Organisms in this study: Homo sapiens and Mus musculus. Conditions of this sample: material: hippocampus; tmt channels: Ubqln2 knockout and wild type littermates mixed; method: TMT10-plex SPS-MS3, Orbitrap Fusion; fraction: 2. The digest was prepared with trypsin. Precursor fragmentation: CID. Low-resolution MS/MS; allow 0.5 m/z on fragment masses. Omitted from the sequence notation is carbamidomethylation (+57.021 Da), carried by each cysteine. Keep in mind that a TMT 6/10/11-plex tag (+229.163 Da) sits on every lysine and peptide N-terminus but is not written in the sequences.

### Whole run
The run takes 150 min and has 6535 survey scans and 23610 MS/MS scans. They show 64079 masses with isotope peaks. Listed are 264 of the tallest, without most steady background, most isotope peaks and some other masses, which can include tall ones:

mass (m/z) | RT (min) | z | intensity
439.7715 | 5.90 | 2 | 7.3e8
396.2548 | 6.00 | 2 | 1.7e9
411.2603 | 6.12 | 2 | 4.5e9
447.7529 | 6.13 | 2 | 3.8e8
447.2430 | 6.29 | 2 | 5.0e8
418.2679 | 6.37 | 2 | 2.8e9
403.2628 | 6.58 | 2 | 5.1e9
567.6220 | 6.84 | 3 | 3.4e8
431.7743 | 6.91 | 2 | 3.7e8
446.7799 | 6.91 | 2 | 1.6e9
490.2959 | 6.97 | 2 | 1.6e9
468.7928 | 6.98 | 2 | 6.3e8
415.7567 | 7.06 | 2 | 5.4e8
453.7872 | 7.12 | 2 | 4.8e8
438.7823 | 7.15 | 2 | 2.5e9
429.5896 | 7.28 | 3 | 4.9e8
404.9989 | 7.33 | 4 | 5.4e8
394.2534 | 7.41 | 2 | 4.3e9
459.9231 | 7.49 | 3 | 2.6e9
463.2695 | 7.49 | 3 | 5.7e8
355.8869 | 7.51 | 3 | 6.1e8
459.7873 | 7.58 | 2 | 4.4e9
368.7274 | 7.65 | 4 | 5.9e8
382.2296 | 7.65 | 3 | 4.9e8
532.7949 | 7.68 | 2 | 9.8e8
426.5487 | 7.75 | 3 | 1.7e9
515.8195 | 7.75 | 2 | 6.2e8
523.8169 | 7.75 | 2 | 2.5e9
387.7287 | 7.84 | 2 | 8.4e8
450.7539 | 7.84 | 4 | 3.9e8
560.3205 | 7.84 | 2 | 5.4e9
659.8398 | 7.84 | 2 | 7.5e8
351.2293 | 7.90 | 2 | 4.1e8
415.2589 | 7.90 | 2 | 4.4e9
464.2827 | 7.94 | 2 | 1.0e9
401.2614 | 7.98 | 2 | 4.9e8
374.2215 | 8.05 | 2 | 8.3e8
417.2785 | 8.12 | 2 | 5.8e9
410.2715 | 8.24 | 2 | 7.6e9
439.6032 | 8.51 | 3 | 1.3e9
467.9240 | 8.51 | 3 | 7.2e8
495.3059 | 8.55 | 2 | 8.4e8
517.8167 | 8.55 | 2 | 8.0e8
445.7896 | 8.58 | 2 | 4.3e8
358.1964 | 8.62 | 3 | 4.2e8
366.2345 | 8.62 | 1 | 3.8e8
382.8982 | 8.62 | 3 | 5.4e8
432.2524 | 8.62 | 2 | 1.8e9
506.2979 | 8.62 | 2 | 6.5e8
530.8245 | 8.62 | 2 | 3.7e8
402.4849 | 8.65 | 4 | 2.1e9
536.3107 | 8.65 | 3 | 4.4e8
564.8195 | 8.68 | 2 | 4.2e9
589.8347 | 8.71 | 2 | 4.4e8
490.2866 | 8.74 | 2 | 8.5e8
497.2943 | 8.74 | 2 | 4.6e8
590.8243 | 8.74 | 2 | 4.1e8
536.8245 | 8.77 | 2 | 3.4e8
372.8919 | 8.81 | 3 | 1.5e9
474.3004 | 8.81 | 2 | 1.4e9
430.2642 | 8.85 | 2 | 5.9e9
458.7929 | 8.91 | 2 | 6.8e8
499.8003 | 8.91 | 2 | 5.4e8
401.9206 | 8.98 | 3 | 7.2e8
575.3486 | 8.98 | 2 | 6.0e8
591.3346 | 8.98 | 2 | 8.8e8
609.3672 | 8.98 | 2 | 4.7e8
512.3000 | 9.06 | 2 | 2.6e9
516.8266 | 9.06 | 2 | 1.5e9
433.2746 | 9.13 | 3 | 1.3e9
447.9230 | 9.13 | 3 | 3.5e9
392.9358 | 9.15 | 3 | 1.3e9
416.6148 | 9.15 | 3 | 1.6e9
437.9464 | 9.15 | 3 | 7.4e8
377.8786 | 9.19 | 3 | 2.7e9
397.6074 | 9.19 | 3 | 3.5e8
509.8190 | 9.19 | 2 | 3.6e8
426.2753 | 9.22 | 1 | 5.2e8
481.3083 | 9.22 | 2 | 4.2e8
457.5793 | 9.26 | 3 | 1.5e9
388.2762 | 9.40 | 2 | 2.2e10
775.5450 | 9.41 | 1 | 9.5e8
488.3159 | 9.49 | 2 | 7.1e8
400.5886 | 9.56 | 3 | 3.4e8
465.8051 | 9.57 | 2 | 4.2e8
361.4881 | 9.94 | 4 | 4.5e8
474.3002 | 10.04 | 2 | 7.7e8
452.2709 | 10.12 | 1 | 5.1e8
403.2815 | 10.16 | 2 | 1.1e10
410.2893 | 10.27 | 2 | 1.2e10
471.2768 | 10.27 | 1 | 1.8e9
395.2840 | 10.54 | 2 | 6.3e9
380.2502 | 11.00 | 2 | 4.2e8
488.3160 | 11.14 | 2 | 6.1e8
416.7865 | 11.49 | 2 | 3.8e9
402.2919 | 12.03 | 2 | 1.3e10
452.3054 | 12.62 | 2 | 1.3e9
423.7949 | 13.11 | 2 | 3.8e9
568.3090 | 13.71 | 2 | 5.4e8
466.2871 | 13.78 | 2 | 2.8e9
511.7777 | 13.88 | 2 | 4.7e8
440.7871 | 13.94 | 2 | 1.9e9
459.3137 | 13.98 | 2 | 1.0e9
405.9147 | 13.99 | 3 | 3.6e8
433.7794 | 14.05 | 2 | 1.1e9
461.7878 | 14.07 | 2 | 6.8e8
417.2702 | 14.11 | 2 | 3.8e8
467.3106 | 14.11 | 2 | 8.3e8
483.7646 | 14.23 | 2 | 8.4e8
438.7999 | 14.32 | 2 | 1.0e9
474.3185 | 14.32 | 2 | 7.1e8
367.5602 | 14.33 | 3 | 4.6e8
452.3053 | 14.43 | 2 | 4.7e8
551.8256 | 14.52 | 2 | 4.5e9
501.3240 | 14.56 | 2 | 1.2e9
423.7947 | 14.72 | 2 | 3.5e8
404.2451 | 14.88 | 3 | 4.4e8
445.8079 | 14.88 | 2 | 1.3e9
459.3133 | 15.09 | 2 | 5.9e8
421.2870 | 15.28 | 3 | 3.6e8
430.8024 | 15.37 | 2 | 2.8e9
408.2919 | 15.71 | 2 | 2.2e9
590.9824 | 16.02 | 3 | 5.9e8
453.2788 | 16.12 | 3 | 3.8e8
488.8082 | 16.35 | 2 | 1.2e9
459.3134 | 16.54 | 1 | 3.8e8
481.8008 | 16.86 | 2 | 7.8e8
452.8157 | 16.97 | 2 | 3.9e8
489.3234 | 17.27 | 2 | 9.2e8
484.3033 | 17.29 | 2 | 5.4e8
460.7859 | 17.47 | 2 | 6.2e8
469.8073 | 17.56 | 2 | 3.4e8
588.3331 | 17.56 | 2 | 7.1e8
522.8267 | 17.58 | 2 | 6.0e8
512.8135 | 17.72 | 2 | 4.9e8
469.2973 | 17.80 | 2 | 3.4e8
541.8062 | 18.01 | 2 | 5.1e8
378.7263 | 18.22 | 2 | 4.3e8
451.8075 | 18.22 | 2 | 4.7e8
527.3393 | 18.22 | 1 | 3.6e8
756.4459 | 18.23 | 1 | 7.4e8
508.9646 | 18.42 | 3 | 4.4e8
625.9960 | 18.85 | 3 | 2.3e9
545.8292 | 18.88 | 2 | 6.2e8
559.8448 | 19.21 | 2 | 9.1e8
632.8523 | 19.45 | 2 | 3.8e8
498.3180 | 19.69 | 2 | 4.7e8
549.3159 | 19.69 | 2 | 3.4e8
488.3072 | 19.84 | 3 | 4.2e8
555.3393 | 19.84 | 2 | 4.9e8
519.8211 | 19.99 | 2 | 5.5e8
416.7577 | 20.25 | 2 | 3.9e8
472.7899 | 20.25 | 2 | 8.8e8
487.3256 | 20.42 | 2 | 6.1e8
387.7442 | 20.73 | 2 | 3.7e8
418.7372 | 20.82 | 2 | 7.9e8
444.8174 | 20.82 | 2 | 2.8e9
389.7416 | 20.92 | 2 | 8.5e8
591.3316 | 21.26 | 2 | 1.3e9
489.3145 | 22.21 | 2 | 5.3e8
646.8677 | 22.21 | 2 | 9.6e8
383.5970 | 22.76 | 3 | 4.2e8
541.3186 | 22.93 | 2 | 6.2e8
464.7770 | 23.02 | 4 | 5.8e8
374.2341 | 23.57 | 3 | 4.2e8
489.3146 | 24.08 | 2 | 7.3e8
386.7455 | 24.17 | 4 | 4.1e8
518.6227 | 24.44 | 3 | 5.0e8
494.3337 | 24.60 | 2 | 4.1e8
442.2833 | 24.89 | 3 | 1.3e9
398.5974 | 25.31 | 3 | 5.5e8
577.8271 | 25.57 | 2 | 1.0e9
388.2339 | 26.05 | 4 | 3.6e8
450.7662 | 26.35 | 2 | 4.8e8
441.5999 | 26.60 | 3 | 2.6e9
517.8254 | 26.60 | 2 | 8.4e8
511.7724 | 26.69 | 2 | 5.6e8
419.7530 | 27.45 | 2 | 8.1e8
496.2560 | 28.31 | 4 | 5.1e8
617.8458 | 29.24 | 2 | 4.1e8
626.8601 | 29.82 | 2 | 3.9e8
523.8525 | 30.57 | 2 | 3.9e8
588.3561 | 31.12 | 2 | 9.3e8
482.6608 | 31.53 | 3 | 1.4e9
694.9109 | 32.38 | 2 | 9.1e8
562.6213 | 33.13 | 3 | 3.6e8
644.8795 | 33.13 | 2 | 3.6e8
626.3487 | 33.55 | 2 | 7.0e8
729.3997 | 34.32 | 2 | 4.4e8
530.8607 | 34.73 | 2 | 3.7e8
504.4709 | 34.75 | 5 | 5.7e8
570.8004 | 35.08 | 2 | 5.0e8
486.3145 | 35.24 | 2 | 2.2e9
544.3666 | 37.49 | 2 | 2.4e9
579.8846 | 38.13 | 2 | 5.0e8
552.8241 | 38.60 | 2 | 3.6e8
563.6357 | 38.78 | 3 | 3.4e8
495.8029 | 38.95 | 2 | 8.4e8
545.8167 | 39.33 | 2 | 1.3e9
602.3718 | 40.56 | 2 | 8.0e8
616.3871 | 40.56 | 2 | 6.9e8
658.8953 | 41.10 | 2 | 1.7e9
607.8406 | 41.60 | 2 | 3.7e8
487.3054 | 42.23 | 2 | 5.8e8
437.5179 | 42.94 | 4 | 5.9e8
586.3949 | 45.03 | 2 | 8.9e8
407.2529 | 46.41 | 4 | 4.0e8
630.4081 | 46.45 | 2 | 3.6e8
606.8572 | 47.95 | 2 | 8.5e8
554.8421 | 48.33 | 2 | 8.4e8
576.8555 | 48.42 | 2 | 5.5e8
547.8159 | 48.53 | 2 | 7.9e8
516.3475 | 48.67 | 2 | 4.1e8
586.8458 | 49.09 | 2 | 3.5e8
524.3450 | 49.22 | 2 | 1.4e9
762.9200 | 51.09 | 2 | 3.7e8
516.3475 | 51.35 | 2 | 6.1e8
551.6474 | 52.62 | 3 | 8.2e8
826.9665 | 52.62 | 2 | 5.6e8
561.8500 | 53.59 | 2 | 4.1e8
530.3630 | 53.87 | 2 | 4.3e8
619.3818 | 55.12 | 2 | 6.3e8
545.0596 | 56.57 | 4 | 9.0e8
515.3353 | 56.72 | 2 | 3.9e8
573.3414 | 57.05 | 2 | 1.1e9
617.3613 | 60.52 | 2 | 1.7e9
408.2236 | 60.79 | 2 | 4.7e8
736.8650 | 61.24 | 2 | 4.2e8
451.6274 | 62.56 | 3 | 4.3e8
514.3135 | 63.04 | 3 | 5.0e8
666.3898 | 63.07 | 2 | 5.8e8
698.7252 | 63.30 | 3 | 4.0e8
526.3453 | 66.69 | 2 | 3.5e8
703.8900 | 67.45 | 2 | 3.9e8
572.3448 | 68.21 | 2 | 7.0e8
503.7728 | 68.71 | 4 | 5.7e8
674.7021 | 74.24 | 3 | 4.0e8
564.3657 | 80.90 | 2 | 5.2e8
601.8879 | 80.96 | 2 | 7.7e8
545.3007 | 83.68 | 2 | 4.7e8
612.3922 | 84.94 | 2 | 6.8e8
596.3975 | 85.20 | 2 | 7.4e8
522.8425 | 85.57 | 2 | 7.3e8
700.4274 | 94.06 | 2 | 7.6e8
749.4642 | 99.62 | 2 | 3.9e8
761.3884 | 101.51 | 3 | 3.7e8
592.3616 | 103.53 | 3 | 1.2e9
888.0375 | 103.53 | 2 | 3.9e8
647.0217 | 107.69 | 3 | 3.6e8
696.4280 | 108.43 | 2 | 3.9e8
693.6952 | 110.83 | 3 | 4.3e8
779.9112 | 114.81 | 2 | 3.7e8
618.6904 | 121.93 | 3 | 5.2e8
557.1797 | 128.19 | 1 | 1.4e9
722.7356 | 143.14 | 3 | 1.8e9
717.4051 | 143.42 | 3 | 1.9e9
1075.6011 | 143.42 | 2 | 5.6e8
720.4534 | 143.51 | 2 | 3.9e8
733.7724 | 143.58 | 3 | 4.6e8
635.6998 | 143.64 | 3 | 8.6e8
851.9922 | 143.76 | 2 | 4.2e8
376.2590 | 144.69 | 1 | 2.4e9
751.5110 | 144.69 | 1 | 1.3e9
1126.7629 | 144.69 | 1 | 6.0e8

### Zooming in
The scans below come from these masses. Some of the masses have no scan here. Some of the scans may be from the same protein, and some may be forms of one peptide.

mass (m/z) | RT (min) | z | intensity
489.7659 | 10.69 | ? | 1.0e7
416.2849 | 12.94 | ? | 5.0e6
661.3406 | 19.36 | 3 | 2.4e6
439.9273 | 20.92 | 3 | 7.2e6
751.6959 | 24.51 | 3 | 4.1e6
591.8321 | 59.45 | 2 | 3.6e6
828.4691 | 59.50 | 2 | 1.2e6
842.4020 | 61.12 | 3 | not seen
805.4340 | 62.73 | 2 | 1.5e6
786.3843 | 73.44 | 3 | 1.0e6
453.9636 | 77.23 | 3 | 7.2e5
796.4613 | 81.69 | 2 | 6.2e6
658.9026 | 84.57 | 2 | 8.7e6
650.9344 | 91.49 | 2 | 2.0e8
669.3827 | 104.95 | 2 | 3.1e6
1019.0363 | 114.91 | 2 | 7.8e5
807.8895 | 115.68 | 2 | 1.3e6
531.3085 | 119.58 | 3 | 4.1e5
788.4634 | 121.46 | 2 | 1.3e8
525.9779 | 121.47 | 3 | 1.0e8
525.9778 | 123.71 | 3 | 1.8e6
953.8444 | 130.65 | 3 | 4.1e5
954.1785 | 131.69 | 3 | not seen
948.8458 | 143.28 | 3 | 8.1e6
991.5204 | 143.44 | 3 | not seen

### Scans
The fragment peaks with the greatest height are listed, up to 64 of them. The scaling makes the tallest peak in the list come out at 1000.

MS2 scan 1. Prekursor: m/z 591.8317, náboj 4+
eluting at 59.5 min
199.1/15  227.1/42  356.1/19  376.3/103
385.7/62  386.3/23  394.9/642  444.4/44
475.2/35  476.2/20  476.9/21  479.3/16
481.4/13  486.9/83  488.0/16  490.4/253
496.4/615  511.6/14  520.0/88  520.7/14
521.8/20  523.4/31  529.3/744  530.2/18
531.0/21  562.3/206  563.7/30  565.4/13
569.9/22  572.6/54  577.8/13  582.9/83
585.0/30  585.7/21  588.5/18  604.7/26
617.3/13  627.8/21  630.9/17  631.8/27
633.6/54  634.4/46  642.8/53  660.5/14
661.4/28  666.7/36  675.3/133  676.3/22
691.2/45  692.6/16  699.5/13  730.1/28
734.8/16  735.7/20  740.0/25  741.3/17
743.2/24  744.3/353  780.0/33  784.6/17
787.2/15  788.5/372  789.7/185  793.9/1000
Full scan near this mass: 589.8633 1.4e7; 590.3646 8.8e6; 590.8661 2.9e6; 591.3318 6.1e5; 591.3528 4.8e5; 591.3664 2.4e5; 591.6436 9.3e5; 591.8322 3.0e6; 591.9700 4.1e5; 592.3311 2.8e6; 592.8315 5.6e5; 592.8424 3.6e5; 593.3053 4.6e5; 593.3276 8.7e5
Identified fragments: no ion series assigned
Top candidate: unknown

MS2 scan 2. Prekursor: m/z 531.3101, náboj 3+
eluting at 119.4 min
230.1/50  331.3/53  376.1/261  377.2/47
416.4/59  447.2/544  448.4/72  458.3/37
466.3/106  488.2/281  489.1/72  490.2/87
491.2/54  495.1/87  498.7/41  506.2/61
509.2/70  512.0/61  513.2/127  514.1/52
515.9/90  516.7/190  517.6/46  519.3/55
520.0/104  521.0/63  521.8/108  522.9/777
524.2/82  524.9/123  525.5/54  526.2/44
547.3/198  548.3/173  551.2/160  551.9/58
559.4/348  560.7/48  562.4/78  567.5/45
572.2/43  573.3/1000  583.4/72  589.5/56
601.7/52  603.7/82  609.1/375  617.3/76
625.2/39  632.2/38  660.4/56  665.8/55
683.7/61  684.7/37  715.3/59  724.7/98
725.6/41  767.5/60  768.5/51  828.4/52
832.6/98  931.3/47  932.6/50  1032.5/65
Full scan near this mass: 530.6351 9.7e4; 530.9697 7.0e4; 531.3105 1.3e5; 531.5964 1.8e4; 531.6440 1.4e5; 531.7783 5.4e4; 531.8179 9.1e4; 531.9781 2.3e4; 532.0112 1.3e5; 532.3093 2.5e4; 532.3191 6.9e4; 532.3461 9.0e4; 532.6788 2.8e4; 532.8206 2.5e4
Identified fragments: 376.1: y1, 447.2: y2, 617.3: y4, 458.3: b2, 715.3: b4, 828.4: b5, 488.2: b6^2, 1032.5: b7, 516.7: b7^2, 573.3: b8^2, 609.1: b9^2, 377.2: y1 iso1, 448.4: y2 iso1
Top candidate: DLEQLM(+15.99)GIAK
Match confidence: confident
Other contenders: none close
Protein: Sodium/calcium exchanger 2 (Slc8a2, Q8K596)

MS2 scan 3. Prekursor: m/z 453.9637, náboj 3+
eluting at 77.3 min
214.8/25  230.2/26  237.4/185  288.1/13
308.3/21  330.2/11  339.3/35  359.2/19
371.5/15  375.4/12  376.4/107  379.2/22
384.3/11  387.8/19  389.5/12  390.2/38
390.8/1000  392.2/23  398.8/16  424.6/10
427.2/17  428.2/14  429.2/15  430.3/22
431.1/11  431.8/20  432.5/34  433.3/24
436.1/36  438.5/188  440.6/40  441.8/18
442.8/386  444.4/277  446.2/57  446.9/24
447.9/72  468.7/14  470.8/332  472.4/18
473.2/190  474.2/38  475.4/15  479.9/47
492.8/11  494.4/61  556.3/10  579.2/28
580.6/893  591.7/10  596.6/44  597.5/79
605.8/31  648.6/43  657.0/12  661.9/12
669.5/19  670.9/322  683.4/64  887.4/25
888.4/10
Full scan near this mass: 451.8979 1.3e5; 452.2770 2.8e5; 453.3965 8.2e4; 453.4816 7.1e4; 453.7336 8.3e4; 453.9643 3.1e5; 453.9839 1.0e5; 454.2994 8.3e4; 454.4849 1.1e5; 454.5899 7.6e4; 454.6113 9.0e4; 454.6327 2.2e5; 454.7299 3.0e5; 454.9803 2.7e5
Identified fragments: 376.4: y1, 473.2: y2, 237.4: y2^2, 683.4: y4, 390.8: y5^2, 580.6: b4, 339.3: b5^2, 444.4: b7^2, 474.2: y2 iso1
Top candidate: GPPVPPLPK
Match confidence: confident
Other contenders: none close
Protein: Amphiphysin (Amph, Q7TQF7)

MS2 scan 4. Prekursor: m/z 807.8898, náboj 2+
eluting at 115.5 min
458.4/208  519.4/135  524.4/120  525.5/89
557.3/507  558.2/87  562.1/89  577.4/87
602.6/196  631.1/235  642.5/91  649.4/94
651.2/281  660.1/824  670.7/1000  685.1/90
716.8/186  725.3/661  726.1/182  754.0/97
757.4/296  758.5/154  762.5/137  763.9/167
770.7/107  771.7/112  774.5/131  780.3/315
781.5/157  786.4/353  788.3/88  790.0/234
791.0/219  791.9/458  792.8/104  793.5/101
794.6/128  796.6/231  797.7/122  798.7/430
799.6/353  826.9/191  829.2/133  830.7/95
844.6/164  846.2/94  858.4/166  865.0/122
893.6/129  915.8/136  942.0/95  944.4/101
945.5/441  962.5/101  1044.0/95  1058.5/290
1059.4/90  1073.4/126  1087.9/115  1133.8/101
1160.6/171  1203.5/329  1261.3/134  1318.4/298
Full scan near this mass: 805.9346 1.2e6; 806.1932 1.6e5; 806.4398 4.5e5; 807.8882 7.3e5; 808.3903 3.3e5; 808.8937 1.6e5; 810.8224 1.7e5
Identified fragments: 858.4: y7, 945.5: y8, 1058.5: y9, 458.4: b2, 557.3: b3, 670.7: b4, 757.4: b5, 844.6: b6, 1203.5: b9, 642.5: a4, 798.7: parent-H2O^2, 558.2: b3 iso1, 758.5: b5 iso1, 1059.4: y9 iso1
Top candidate: EVVLSSNNMDMF
Match confidence: confident
Other contenders: none close
Protein: Prolow-density lipoprotein receptor-related protein 1 (Lrp1, Q91ZX7)

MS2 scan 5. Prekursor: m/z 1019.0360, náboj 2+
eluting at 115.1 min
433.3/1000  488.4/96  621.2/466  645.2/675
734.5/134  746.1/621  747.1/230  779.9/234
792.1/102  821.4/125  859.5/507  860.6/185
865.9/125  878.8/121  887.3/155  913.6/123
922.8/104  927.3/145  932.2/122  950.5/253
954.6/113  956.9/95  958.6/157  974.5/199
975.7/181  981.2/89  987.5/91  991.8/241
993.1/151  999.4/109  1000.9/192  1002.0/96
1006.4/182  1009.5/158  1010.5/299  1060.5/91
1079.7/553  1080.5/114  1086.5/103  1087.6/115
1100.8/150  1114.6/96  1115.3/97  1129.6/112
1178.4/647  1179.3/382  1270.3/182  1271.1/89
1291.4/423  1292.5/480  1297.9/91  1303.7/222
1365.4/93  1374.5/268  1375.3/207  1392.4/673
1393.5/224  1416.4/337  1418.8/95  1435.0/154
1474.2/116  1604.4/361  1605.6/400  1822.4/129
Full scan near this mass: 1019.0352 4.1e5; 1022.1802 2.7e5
Identified fragments: 433.3: y2, 645.2: y4, 746.1: y5, 859.5: y6, 958.6: y7, 1087.6: y8, 1303.7: y10, 1416.4: y11, 621.2: b3, 821.4: b5, 950.5: b6, 1178.4: b8, 1291.4: b9, 1392.4: b10, 1604.4: b12, 932.2: b6-H2O, 1374.5: b10-H2O, 747.1: y5 iso1, 860.6: y6 iso1, 1179.3: b8 iso1, 1375.3: b10-H2O iso1, 1393.5: b10 iso1, 1605.6: b12 iso1
Top candidate: MMELSEEVLTPDGK
Match confidence: confident
Other contenders: none close
Protein: Guanylate cyclase soluble subunit alpha-2 (Gucy1a2, F8VQK3)

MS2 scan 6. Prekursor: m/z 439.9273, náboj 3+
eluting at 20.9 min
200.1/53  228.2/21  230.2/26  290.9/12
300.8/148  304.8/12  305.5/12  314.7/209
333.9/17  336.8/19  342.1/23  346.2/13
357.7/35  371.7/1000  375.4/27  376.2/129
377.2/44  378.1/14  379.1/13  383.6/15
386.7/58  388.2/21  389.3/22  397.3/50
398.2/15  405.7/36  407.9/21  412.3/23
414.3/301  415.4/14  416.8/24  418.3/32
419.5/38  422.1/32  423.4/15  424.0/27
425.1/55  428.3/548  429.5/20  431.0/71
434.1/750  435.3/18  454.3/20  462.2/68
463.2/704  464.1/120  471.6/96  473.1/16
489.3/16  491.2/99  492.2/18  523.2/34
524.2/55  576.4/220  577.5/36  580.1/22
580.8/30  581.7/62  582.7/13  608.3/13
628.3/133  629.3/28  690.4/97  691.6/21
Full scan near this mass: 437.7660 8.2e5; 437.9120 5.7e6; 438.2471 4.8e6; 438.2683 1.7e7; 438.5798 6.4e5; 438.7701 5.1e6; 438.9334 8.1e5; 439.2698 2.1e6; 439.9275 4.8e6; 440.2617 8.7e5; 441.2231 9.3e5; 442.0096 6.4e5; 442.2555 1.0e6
Identified fragments: 376.2: y1, 576.4: y3, 690.4: y4, 414.3: y5^2, 491.2: b2, 628.3: b3, 314.7: b3^2, 371.7: b4^2, 428.3: b5^2, 471.6: b6^2, 463.2: y2 or a2, 434.1: parent-H2O^3, 377.2: y1 iso1, 492.2: b2 iso1, 577.5: y3 iso1, 629.3: b3 iso1, 691.6: y4 iso1
Top candidate: NFHNISK
Match confidence: probable
Other contenders: none close
Protein: Guanylate cyclase soluble subunit alpha-2 (Gucy1a2, F8VQK3)

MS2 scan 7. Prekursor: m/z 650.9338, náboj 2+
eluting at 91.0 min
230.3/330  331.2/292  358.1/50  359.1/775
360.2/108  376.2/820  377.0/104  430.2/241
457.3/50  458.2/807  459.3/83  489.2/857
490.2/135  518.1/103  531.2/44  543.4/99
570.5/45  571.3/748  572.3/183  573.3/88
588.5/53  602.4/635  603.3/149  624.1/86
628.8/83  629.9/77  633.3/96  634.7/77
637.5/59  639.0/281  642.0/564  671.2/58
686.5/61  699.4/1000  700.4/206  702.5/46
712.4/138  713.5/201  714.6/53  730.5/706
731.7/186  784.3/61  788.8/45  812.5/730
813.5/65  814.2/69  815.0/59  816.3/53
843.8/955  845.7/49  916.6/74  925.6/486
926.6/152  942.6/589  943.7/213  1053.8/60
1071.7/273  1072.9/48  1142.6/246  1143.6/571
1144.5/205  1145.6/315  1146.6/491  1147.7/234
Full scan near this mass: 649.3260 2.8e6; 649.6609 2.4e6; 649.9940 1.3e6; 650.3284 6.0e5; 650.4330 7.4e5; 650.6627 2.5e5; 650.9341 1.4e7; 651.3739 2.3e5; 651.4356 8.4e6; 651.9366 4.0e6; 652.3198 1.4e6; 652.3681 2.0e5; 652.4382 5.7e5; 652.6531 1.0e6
Identified fragments: 376.2: y1, 489.2: y2, 602.4: y3, 730.5: y4, 942.6: y6, 359.1: b1, 458.2: b2, 571.3: b3, 699.4: b4, 812.5: b5, 925.6: b6, 713.5: y4-NH3, 331.2: a1, 430.2: a2, 543.4: a3, 642.0: parent-H2O^2, 360.2: b1 iso1, 459.3: b2 iso1, 490.2: y2 iso1, 572.3: b3 iso1, 603.3: y3 iso1, 700.4: b4 iso1, 714.6: y4-NH3 iso1, 813.5: b5 iso1, 926.6: b6 iso1, 943.7: y6 iso1
Top candidate: EVIQILK
Match confidence: possible
Other contenders: EVIQLIK [unlikely]; EVLQILK [unlikely]; EVLQLLK [unlikely]
I/L variants: identical fragment masses.
Protein: Sodium/calcium exchanger 2 (Slc8a2, Q8K596) (or a close relative)

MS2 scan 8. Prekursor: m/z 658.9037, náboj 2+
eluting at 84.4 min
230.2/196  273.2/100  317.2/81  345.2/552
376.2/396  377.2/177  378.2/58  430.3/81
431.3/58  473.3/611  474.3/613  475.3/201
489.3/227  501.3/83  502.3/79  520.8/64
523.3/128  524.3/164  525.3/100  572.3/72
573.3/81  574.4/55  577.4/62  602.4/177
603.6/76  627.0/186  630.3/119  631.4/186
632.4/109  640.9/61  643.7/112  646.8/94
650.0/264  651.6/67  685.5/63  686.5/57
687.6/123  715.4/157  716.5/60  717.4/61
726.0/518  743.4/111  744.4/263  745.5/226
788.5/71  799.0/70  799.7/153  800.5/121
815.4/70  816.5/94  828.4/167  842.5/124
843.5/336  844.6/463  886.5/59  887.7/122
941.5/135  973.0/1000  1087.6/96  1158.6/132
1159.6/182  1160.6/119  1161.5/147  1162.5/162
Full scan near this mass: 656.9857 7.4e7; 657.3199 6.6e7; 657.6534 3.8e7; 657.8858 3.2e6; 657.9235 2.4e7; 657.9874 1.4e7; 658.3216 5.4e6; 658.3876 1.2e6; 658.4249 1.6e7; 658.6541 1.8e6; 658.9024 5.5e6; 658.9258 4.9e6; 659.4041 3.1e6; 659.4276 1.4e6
Identified fragments: 376.2: y1, 844.6: y5, 317.2: b1, 941.5: b6, 816.5: a5, 473.3: y2 or b2, 602.4: y3 or b3, 715.4: b4 or y4, 650.0: parent-H2O^2
Top candidate: SRELEPK
Match confidence: likely
Other contenders: DPSWIIK [unlikely]
The evidence is split between these peptides.
Protein: Zinc finger matrin-type protein 1 (Zmat1, Q3V0C1), if the peptide is right

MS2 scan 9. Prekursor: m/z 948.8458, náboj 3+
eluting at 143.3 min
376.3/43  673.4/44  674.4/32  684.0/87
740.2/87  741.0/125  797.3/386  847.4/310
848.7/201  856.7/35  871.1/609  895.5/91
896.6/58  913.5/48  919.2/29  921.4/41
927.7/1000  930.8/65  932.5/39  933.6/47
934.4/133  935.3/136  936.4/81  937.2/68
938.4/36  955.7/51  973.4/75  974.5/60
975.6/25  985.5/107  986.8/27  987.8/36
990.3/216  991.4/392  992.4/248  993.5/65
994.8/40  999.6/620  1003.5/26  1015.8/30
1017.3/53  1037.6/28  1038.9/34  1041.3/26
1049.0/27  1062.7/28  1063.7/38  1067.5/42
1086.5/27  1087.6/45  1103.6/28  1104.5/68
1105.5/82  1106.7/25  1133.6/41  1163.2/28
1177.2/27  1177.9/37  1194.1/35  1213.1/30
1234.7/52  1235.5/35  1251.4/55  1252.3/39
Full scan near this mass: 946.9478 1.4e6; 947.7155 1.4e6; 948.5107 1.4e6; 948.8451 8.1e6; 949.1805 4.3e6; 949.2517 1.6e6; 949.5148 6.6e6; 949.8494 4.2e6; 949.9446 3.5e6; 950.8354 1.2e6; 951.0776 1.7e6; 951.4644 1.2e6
Identified fragments: 847.4: y5, 934.4: y6, 991.4: y7, 684.0: b11^2, 741.0: b12^2, 871.1: b14^2, 927.7: b15^2, 999.6: b17^2, 973.4: y7-H2O, 1086.5: y8-H2O, 1105.5: b8-NH3, 797.3: b5 or b13^2, 992.4: y7 iso1, 1106.7: b8-NH3 iso1
Top candidate: GQ(+0.98)MIHVPESSAILFLGSPCVDK
Match confidence: possible
Other contenders: GQMIHVPESSAILFLGSPCVDK as its M+1 isotope [possible]
The 1 Da shift has two readings: isotope or deamidation.
Protein: Guanylate cyclase soluble subunit alpha-2 (Gucy1a2, F8VQK3)

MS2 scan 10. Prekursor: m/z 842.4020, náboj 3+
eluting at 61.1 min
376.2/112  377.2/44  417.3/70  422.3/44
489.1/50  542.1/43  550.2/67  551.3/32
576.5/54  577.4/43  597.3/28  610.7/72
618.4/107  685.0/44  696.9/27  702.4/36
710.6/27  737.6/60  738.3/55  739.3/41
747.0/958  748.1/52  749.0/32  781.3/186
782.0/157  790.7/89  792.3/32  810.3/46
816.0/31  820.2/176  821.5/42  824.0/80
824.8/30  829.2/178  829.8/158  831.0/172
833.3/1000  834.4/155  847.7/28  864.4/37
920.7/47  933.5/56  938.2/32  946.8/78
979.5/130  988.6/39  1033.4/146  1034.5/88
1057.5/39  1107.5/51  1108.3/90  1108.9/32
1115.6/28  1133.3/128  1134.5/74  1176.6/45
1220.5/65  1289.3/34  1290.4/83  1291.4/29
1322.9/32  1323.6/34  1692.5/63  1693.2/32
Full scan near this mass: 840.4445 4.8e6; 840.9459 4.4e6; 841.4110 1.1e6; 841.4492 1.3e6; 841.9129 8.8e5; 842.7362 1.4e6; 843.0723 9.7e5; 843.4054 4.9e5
Identified fragments: 550.2: y4, 833.3: y7, 417.3: y7^2, 1033.4: y9, 696.9: y13^2, 618.4: b3, 933.5: b6, 1220.5: b9, 747.0: b12^2, 790.7: b13^2, 988.6: b17^2, 1115.6: b8-H2O, 702.4: b11-H2O^2, 781.3: b13-H2O^2, 979.5: b17-H2O^2, 551.3: y4 iso1, 834.4: y7 iso1, 1034.5: y9 iso1
Top candidate: DCISNNSLSSNASLPSVQSCR
Match confidence: probable
Other contenders: none close
Protein: Regulator of G-protein signaling 12 (Rgs12, Q8CGE9)

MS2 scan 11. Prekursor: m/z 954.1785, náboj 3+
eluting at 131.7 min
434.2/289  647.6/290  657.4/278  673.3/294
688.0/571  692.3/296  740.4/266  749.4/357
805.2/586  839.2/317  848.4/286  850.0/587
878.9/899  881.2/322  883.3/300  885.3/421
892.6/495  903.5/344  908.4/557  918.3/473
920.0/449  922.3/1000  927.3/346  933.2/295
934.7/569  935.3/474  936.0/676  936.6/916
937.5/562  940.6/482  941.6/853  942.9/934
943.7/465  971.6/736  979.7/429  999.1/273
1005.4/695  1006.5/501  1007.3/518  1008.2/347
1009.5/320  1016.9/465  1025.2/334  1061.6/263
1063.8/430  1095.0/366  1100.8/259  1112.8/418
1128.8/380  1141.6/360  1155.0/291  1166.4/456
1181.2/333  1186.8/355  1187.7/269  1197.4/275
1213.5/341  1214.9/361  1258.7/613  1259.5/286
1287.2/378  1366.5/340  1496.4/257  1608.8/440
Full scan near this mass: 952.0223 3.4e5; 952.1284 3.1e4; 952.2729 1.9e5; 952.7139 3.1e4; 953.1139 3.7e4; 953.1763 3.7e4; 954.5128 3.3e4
Identified fragments: no ion series assigned
Top candidate: not identified

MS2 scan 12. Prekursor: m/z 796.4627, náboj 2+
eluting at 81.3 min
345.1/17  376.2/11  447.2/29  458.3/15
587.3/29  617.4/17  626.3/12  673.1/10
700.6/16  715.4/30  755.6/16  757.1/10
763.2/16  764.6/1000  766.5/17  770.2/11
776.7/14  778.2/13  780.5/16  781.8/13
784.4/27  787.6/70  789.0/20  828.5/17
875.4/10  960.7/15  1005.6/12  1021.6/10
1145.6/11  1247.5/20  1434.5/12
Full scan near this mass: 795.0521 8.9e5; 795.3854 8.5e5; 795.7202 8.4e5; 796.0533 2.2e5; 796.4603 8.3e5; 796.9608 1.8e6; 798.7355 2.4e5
Same neutral mass as scan 2, at another charge, but 38 min earlier. Recurring here: that scan's b4, b5, y1, y2 and y4.
Identified fragments: 376.2: y1, 447.2: y2, 617.4: y4, 764.6: y5, 1247.5: y9, 587.3: b3, 715.4: b4, 828.5: b5, 1145.6: b8, 787.6: parent-H2O^2
Top candidate: DLEQLM(+15.99)GIAK
Match confidence: confident
Other contenders: none close
Protein: Sodium/calcium exchanger 2 (Slc8a2, Q8K596)

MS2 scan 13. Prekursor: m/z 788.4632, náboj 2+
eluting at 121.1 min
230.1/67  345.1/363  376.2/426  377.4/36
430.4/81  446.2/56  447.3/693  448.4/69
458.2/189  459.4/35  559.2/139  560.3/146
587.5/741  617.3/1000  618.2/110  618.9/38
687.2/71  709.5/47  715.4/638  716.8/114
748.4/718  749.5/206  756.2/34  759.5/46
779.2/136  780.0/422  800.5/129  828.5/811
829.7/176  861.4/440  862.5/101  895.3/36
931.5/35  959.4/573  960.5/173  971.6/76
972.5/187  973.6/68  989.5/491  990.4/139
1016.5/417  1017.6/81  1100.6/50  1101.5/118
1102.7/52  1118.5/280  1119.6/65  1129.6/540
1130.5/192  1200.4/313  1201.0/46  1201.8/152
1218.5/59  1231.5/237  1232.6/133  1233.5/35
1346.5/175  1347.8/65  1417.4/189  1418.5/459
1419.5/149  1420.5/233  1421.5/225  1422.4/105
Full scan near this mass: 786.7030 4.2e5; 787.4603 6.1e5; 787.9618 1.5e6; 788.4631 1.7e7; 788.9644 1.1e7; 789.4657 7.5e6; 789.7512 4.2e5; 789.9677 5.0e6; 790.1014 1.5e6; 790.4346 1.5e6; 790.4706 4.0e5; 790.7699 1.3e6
Compared with scan 2, the neutral mass is about 16.00 Da lighter. Shared peaks include that scan's b2, b4, b5, y1, y2 and y4. Moved by the same mass: scan 2's b7 to 1016.5.
Identified fragments: 376.2: y1, 447.3: y2, 560.3: y3, 617.3: y4, 748.4: y5, 861.4: y6, 989.5: y7, 1118.5: y8, 1231.5: y9, 345.1: b1, 458.2: b2, 587.5: b3, 715.4: b4, 828.5: b5, 959.4: b6, 1016.5: b7, 1129.6: b8, 971.6: y7-H2O, 972.5: y7-NH3, 1100.6: y8-H2O, 559.2: a3, 687.2: a4, 931.5: a6, 430.4: a2 or y2-NH3, 1101.5: y8-NH3 or a8, 779.2: parent-H2O^2, 377.4: y1 iso1, 448.4: y2 iso1, 459.4: b2 iso1, 618.2: y4 iso1, 749.5: y5 iso1, 829.7: b5 iso1, 862.5: y6 iso1, 960.5: b6 iso1, 973.6: y7-NH3 iso1, 990.4: y7 iso1, 1017.6: b7 iso1, 1119.6: y8 iso1, 1130.5: b8 iso1, 1232.6: y9 iso1
Top candidate: DLEQLMGIAK
Match confidence: confident
Other contenders: none close
Protein: Sodium/calcium exchanger 2 (Slc8a2, Q8K596)

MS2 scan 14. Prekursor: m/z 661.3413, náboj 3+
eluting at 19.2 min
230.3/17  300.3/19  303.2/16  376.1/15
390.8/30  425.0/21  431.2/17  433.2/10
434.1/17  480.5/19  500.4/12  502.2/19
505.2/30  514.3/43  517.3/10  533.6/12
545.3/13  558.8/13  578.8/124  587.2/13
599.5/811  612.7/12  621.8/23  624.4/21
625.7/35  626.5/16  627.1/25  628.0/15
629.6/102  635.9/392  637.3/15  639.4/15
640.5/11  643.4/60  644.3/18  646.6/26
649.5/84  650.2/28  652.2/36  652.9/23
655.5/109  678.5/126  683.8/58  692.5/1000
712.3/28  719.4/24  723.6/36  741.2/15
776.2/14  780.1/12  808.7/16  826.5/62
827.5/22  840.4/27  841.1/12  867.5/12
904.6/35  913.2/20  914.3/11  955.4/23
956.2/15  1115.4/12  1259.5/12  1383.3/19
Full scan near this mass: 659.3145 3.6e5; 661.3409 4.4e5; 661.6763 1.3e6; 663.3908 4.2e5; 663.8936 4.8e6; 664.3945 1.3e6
Identified fragments: 599.5: y5, 712.3: y6, 826.5: y7, 955.4: y8, 624.4: b4, 723.6: b5, 390.8: b6^2, 514.3: b8^2, 578.8: b9^2, 635.9: b10^2, 692.5: b11^2, 840.4: b14^2, 904.6: b15^2, 655.5: parent-H2O^3, 827.5: y7 iso1
Top candidate: IHSGVGSCENIPAQQR
Match confidence: confident
Other contenders: none close
Protein: Kinase suppressor of Ras 2 (Ksr2, Q3UVC0)

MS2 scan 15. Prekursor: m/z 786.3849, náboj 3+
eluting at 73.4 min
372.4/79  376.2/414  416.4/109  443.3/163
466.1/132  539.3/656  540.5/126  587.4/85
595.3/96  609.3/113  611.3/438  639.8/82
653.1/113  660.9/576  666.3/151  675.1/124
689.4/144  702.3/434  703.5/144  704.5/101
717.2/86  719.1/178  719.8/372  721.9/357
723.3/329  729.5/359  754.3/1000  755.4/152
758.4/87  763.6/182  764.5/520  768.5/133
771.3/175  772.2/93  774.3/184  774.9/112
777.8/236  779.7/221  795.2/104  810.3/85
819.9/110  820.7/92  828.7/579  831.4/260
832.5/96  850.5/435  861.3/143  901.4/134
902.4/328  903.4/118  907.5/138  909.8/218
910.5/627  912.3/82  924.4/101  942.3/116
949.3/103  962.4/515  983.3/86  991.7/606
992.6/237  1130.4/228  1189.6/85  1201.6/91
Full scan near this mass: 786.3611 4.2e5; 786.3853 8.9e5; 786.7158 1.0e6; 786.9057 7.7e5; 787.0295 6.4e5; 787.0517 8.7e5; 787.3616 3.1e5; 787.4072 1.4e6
Identified fragments: 376.2: y1, 539.3: y2, 702.3: y3, 831.4: y4, 416.4: y4^2, 902.4: y5, 675.1: y10^2, 828.7: b13^2, 909.8: b14^2, 991.7: b15^2, 703.5: y3 iso1, 832.5: y4 iso1, 903.4: y5 iso1
Top candidate: IYEEMNNSSSAAEYYK
Match confidence: probable
Other contenders: none close
Protein: Tetratricopeptide repeat protein 8 (Ttc8, Q8VD72)

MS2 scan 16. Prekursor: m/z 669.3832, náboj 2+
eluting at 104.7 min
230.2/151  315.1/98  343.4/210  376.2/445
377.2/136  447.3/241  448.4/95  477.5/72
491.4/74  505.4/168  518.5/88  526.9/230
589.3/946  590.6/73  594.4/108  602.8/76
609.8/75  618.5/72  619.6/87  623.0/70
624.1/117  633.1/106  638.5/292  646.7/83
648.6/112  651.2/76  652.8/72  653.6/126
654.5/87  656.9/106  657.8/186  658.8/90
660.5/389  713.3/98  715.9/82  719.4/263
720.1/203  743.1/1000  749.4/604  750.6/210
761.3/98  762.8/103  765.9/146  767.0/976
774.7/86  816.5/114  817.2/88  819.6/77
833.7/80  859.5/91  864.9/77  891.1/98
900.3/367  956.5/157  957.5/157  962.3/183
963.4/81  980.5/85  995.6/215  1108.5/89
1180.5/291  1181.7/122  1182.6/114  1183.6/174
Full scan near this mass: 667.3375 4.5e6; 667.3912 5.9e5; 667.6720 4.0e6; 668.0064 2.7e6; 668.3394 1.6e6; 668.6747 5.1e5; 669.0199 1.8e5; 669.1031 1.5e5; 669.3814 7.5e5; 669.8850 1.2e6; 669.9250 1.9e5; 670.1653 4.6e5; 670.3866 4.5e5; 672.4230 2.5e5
Identified fragments: 376.2: y1, 505.4: y2, 618.5: y3, 749.4: y4, 995.6: y6, 343.4: b1, 589.3: b3, 720.1: b4, 962.3: b6, 315.1: a1, 660.5: parent-H2O^2, 377.2: y1 iso1, 963.4: b6 iso1
Top candidate: LMDMLEK
Match confidence: confident
Other contenders: none close
Protein: Kinase suppressor of Ras 2 (Ksr2, Q3UVC0) (or a close relative)

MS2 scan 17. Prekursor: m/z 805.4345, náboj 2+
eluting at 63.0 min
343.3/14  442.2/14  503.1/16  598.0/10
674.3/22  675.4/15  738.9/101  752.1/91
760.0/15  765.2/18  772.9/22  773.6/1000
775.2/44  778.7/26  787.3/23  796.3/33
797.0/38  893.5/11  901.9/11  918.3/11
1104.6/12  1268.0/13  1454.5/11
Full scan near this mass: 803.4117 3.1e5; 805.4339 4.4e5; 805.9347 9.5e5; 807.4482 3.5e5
Identified fragments: 343.3: b1, 787.3: b5-NH3, 796.3: parent-H2O^2
Top candidate: LVQM(+15.99)SICSSLAR
Match confidence: probable
Other contenders: none close
Protein: 3'(2'),5'-bisphosphate nucleotidase 1 (Bpnt1, Q9Z0S1)

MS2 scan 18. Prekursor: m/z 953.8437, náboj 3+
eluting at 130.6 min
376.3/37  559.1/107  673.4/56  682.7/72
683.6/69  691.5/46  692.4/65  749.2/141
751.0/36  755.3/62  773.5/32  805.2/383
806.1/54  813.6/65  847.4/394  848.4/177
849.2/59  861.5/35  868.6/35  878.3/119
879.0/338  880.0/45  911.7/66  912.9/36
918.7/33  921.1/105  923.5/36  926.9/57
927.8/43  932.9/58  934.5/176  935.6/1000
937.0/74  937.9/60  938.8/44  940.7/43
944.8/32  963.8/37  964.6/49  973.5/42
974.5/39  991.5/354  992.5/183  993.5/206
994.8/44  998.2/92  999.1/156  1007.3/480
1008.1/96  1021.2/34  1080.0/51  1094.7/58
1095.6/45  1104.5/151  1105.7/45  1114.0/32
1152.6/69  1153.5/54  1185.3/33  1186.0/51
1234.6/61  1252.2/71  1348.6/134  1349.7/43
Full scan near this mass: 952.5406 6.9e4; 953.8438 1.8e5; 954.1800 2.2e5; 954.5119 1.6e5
Identified fragments: 376.3: y1, 847.4: y5, 934.5: y6, 991.5: y7, 1104.5: y8, 805.2: b13^2, 878.3: b14^2, 1007.3: b17^2, 973.5: y7-H2O, 1234.6: y9-NH3, 998.2: b17-H2O^2, 848.4: y5 iso1, 992.5: y7 iso1, 1105.7: y8 iso1
Top candidate: GQM(+15.99)IHVPESSAILFLGSPCVDK
Match confidence: confident
Other contenders: none close
Protein: Guanylate cyclase soluble subunit alpha-2 (Gucy1a2, F8VQK3)

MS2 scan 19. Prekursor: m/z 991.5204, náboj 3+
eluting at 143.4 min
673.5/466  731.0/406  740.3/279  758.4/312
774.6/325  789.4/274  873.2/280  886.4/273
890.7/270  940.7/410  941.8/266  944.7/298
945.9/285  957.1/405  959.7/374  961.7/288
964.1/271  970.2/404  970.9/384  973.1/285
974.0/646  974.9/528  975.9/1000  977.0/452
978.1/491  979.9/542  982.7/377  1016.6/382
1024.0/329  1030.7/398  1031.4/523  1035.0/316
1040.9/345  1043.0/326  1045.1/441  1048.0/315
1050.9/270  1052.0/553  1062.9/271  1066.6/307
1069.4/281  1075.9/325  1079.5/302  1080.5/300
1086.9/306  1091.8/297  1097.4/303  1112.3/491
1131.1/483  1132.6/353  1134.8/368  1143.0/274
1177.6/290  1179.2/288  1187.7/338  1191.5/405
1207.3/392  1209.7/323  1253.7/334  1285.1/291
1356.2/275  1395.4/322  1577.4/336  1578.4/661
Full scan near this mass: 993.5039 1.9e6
Identified fragments: 758.4: y8, 1191.5: b9, 789.4: b13^2, 1052.0: b19^2
Top candidate: SIELDGTFVGTEVPGELGALGTGPAEAR
Match confidence: probable
Other contenders: none close
Protein: Sodium/calcium exchanger 2 (Slc8a2, Q8K596)

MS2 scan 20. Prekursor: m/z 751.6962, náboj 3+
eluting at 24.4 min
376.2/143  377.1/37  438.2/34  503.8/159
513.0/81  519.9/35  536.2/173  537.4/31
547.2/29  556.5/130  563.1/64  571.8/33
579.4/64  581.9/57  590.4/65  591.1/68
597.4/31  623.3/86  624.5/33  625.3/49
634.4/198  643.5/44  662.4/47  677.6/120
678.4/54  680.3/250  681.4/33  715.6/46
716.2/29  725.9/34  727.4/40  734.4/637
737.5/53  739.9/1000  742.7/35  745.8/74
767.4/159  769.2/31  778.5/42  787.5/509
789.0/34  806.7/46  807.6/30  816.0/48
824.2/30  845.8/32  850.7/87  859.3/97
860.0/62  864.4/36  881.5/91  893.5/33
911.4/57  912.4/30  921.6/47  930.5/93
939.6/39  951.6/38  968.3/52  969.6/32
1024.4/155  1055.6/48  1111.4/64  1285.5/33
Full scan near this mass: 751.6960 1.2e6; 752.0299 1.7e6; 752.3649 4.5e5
Identified fragments: 376.2: y1, 536.2: y2, 623.3: y3, 680.3: y4, 767.4: y5, 881.5: y6, 968.3: y7, 1055.6: y8, 571.8: y9^2, 579.4: b3, 737.5: b5, 824.2: b6, 911.4: b7, 1024.4: b8, 513.0: b8^2, 1111.4: b9, 556.5: b9^2, 1285.5: b11, 787.5: b14^2, 816.0: b15^2, 859.3: b16^2, 634.4: b11-H2O^2, 677.6: b12-H2O^2, 850.7: b16-H2O^2, 930.5: b17-H2O^2, 377.1: y1 iso1, 681.4: y4 iso1, 912.4: b7 iso1
Top candidate: DAYGTSSLSSSSNSGSCK
Match confidence: confident
Other contenders: none close
Protein: Syntaphilin (Snph, Q80U23)

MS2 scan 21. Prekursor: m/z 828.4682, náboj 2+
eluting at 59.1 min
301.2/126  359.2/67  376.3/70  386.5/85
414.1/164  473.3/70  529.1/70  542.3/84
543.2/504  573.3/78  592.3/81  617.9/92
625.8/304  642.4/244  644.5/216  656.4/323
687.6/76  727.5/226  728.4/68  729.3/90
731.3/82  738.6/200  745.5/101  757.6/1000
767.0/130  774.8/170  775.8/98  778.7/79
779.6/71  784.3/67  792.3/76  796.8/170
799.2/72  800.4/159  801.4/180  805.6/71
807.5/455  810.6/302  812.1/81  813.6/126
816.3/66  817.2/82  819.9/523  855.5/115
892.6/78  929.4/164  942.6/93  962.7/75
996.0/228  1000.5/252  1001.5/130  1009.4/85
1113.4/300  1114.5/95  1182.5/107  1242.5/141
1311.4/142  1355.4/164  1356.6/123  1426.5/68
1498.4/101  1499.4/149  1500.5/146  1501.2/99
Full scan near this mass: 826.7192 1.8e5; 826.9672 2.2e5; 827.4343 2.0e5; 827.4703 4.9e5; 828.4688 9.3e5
Identified fragments: 573.3: y5, 801.4: y7, 929.4: y8, 1000.5: y9, 1113.4: y10, 1242.5: y11, 1355.4: y12, 301.2: b1, 414.1: b2, 543.2: b3, 656.4: b4, 727.5: b5, 855.5: b6, 1182.5: b9, 1311.4: b10, 784.3: y7-NH3, 728.4: b5 iso1, 1001.5: y9 iso1, 1114.5: y10 iso1, 1356.6: y12 iso1
Top candidate: ALEIAQNNVEVAR
Match confidence: confident
Other contenders: none close
Protein: E3 ubiquitin-protein ligase CBL-B (Cblb, Q3TTA7)

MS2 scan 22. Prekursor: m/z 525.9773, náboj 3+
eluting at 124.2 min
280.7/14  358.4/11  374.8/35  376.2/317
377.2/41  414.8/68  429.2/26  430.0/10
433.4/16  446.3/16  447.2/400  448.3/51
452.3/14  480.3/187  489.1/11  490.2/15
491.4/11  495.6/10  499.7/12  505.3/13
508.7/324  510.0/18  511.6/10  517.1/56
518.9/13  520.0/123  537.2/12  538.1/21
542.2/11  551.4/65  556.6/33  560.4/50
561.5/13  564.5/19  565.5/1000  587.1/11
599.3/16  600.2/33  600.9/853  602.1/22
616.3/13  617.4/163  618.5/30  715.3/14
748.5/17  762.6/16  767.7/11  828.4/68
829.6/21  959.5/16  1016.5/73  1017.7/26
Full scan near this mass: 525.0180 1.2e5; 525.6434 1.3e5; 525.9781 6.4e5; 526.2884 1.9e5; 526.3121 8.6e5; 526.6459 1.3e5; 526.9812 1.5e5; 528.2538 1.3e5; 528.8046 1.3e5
Same neutral mass as scan 13, in a different charge state, but 3 min later. Shared peaks include that scan's b5, b7, y1, y2, y3, y4 and y5.
Identified fragments: 376.2: y1, 447.2: y2, 560.4: y3, 617.4: y4, 748.5: y5, 374.8: y5^2, 828.4: b5, 414.8: b5^2, 480.3: b6^2, 1016.5: b7, 508.7: b7^2, 565.5: b8^2, 600.9: b9^2, 429.2: y2-H2O, 520.0: parent-H2O^3, 377.2: y1 iso1, 430.0: y2-H2O iso1, 448.3: y2 iso1, 561.5: y3 iso1, 618.5: y4 iso1, 829.6: b5 iso1
Top candidate: DLEQLMGIAK
Match confidence: confident
Other contenders: none close
Protein: Sodium/calcium exchanger 2 (Slc8a2, Q8K596)

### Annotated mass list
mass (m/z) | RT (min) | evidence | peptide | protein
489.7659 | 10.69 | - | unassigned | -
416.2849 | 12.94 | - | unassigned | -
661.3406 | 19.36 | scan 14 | IHSGVGSCENIPAQQR | Ksr2
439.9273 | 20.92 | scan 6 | NFHNISK | Gucy1a2
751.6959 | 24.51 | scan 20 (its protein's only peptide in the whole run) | DAYGTSSLSSSSNSGSCK | Snph (rests on one peptide)
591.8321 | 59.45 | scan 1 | unassigned | -
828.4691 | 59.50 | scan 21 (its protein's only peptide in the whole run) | ALEIAQNNVEVAR | Cblb (rests on one peptide)
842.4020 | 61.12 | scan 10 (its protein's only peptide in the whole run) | DCISNNSLSSNASLPSVQSCR | Rgs12 (rests on one peptide)
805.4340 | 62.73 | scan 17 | LVQM(+15.99)SICSSLAR | Bpnt1
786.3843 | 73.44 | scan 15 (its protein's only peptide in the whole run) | IYEEMNNSSSAAEYYK | Ttc8 (rests on one peptide)
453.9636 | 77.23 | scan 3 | GPPVPPLPK | Amph
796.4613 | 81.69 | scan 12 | DLEQLM(+15.99)GIAK | Slc8a2
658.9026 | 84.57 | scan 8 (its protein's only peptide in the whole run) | SRELEPK (uncertain) | Zmat1, if the peptide is right (rests on one peptide)
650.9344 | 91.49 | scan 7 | EVIQILK (I or L uncertain) | Slc8a2 (or a close relative)
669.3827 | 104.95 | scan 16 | LMDMLEK | Ksr2 (or a close relative)
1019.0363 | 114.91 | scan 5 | MMELSEEVLTPDGK | Gucy1a2
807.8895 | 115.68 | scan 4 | EVVLSSNNMDMF | Lrp1
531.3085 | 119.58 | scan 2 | DLEQLM(+15.99)GIAK | Slc8a2
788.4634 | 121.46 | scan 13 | DLEQLMGIAK | Slc8a2
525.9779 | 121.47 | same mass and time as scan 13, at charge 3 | DLEQLMGIAK | Slc8a2
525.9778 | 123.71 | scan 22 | DLEQLMGIAK | Slc8a2
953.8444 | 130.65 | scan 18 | GQM(+15.99)IHVPESSAILFLGSPCVDK | Gucy1a2
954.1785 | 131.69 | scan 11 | unassigned | -
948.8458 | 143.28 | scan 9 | GQ(+0.98)MIHVPESSAILFLGSPCVDK (uncertain) | Gucy1a2
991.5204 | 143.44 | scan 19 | SIELDGTFVGTEVPGELGALGTGPAEAR | Slc8a2

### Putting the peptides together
- Scans 2, 7, 12, 13, 19 and 22: 3 peptides of Sodium/calcium exchanger 2 (Slc8a2, Q8K596). These scans cover residues 279-306, 314-320 and 330-339 of its 921 residues. 1 of the peptides could also come from a close relative.
- Scans 5, 6, 9 and 18: 3 peptides of Guanylate cyclase soluble subunit alpha-2 (Gucy1a2, F8VQK3). These scans cover residues 127-133, 406-427 and 594-607 of its 730 residues.
- Scans 14 and 16: 2 peptides of Kinase suppressor of Ras 2 (Ksr2, Q3UVC0). These scans cover residues 342-357 and 925-931 of its 951 residues. 1 of the peptides could also come from a close relative.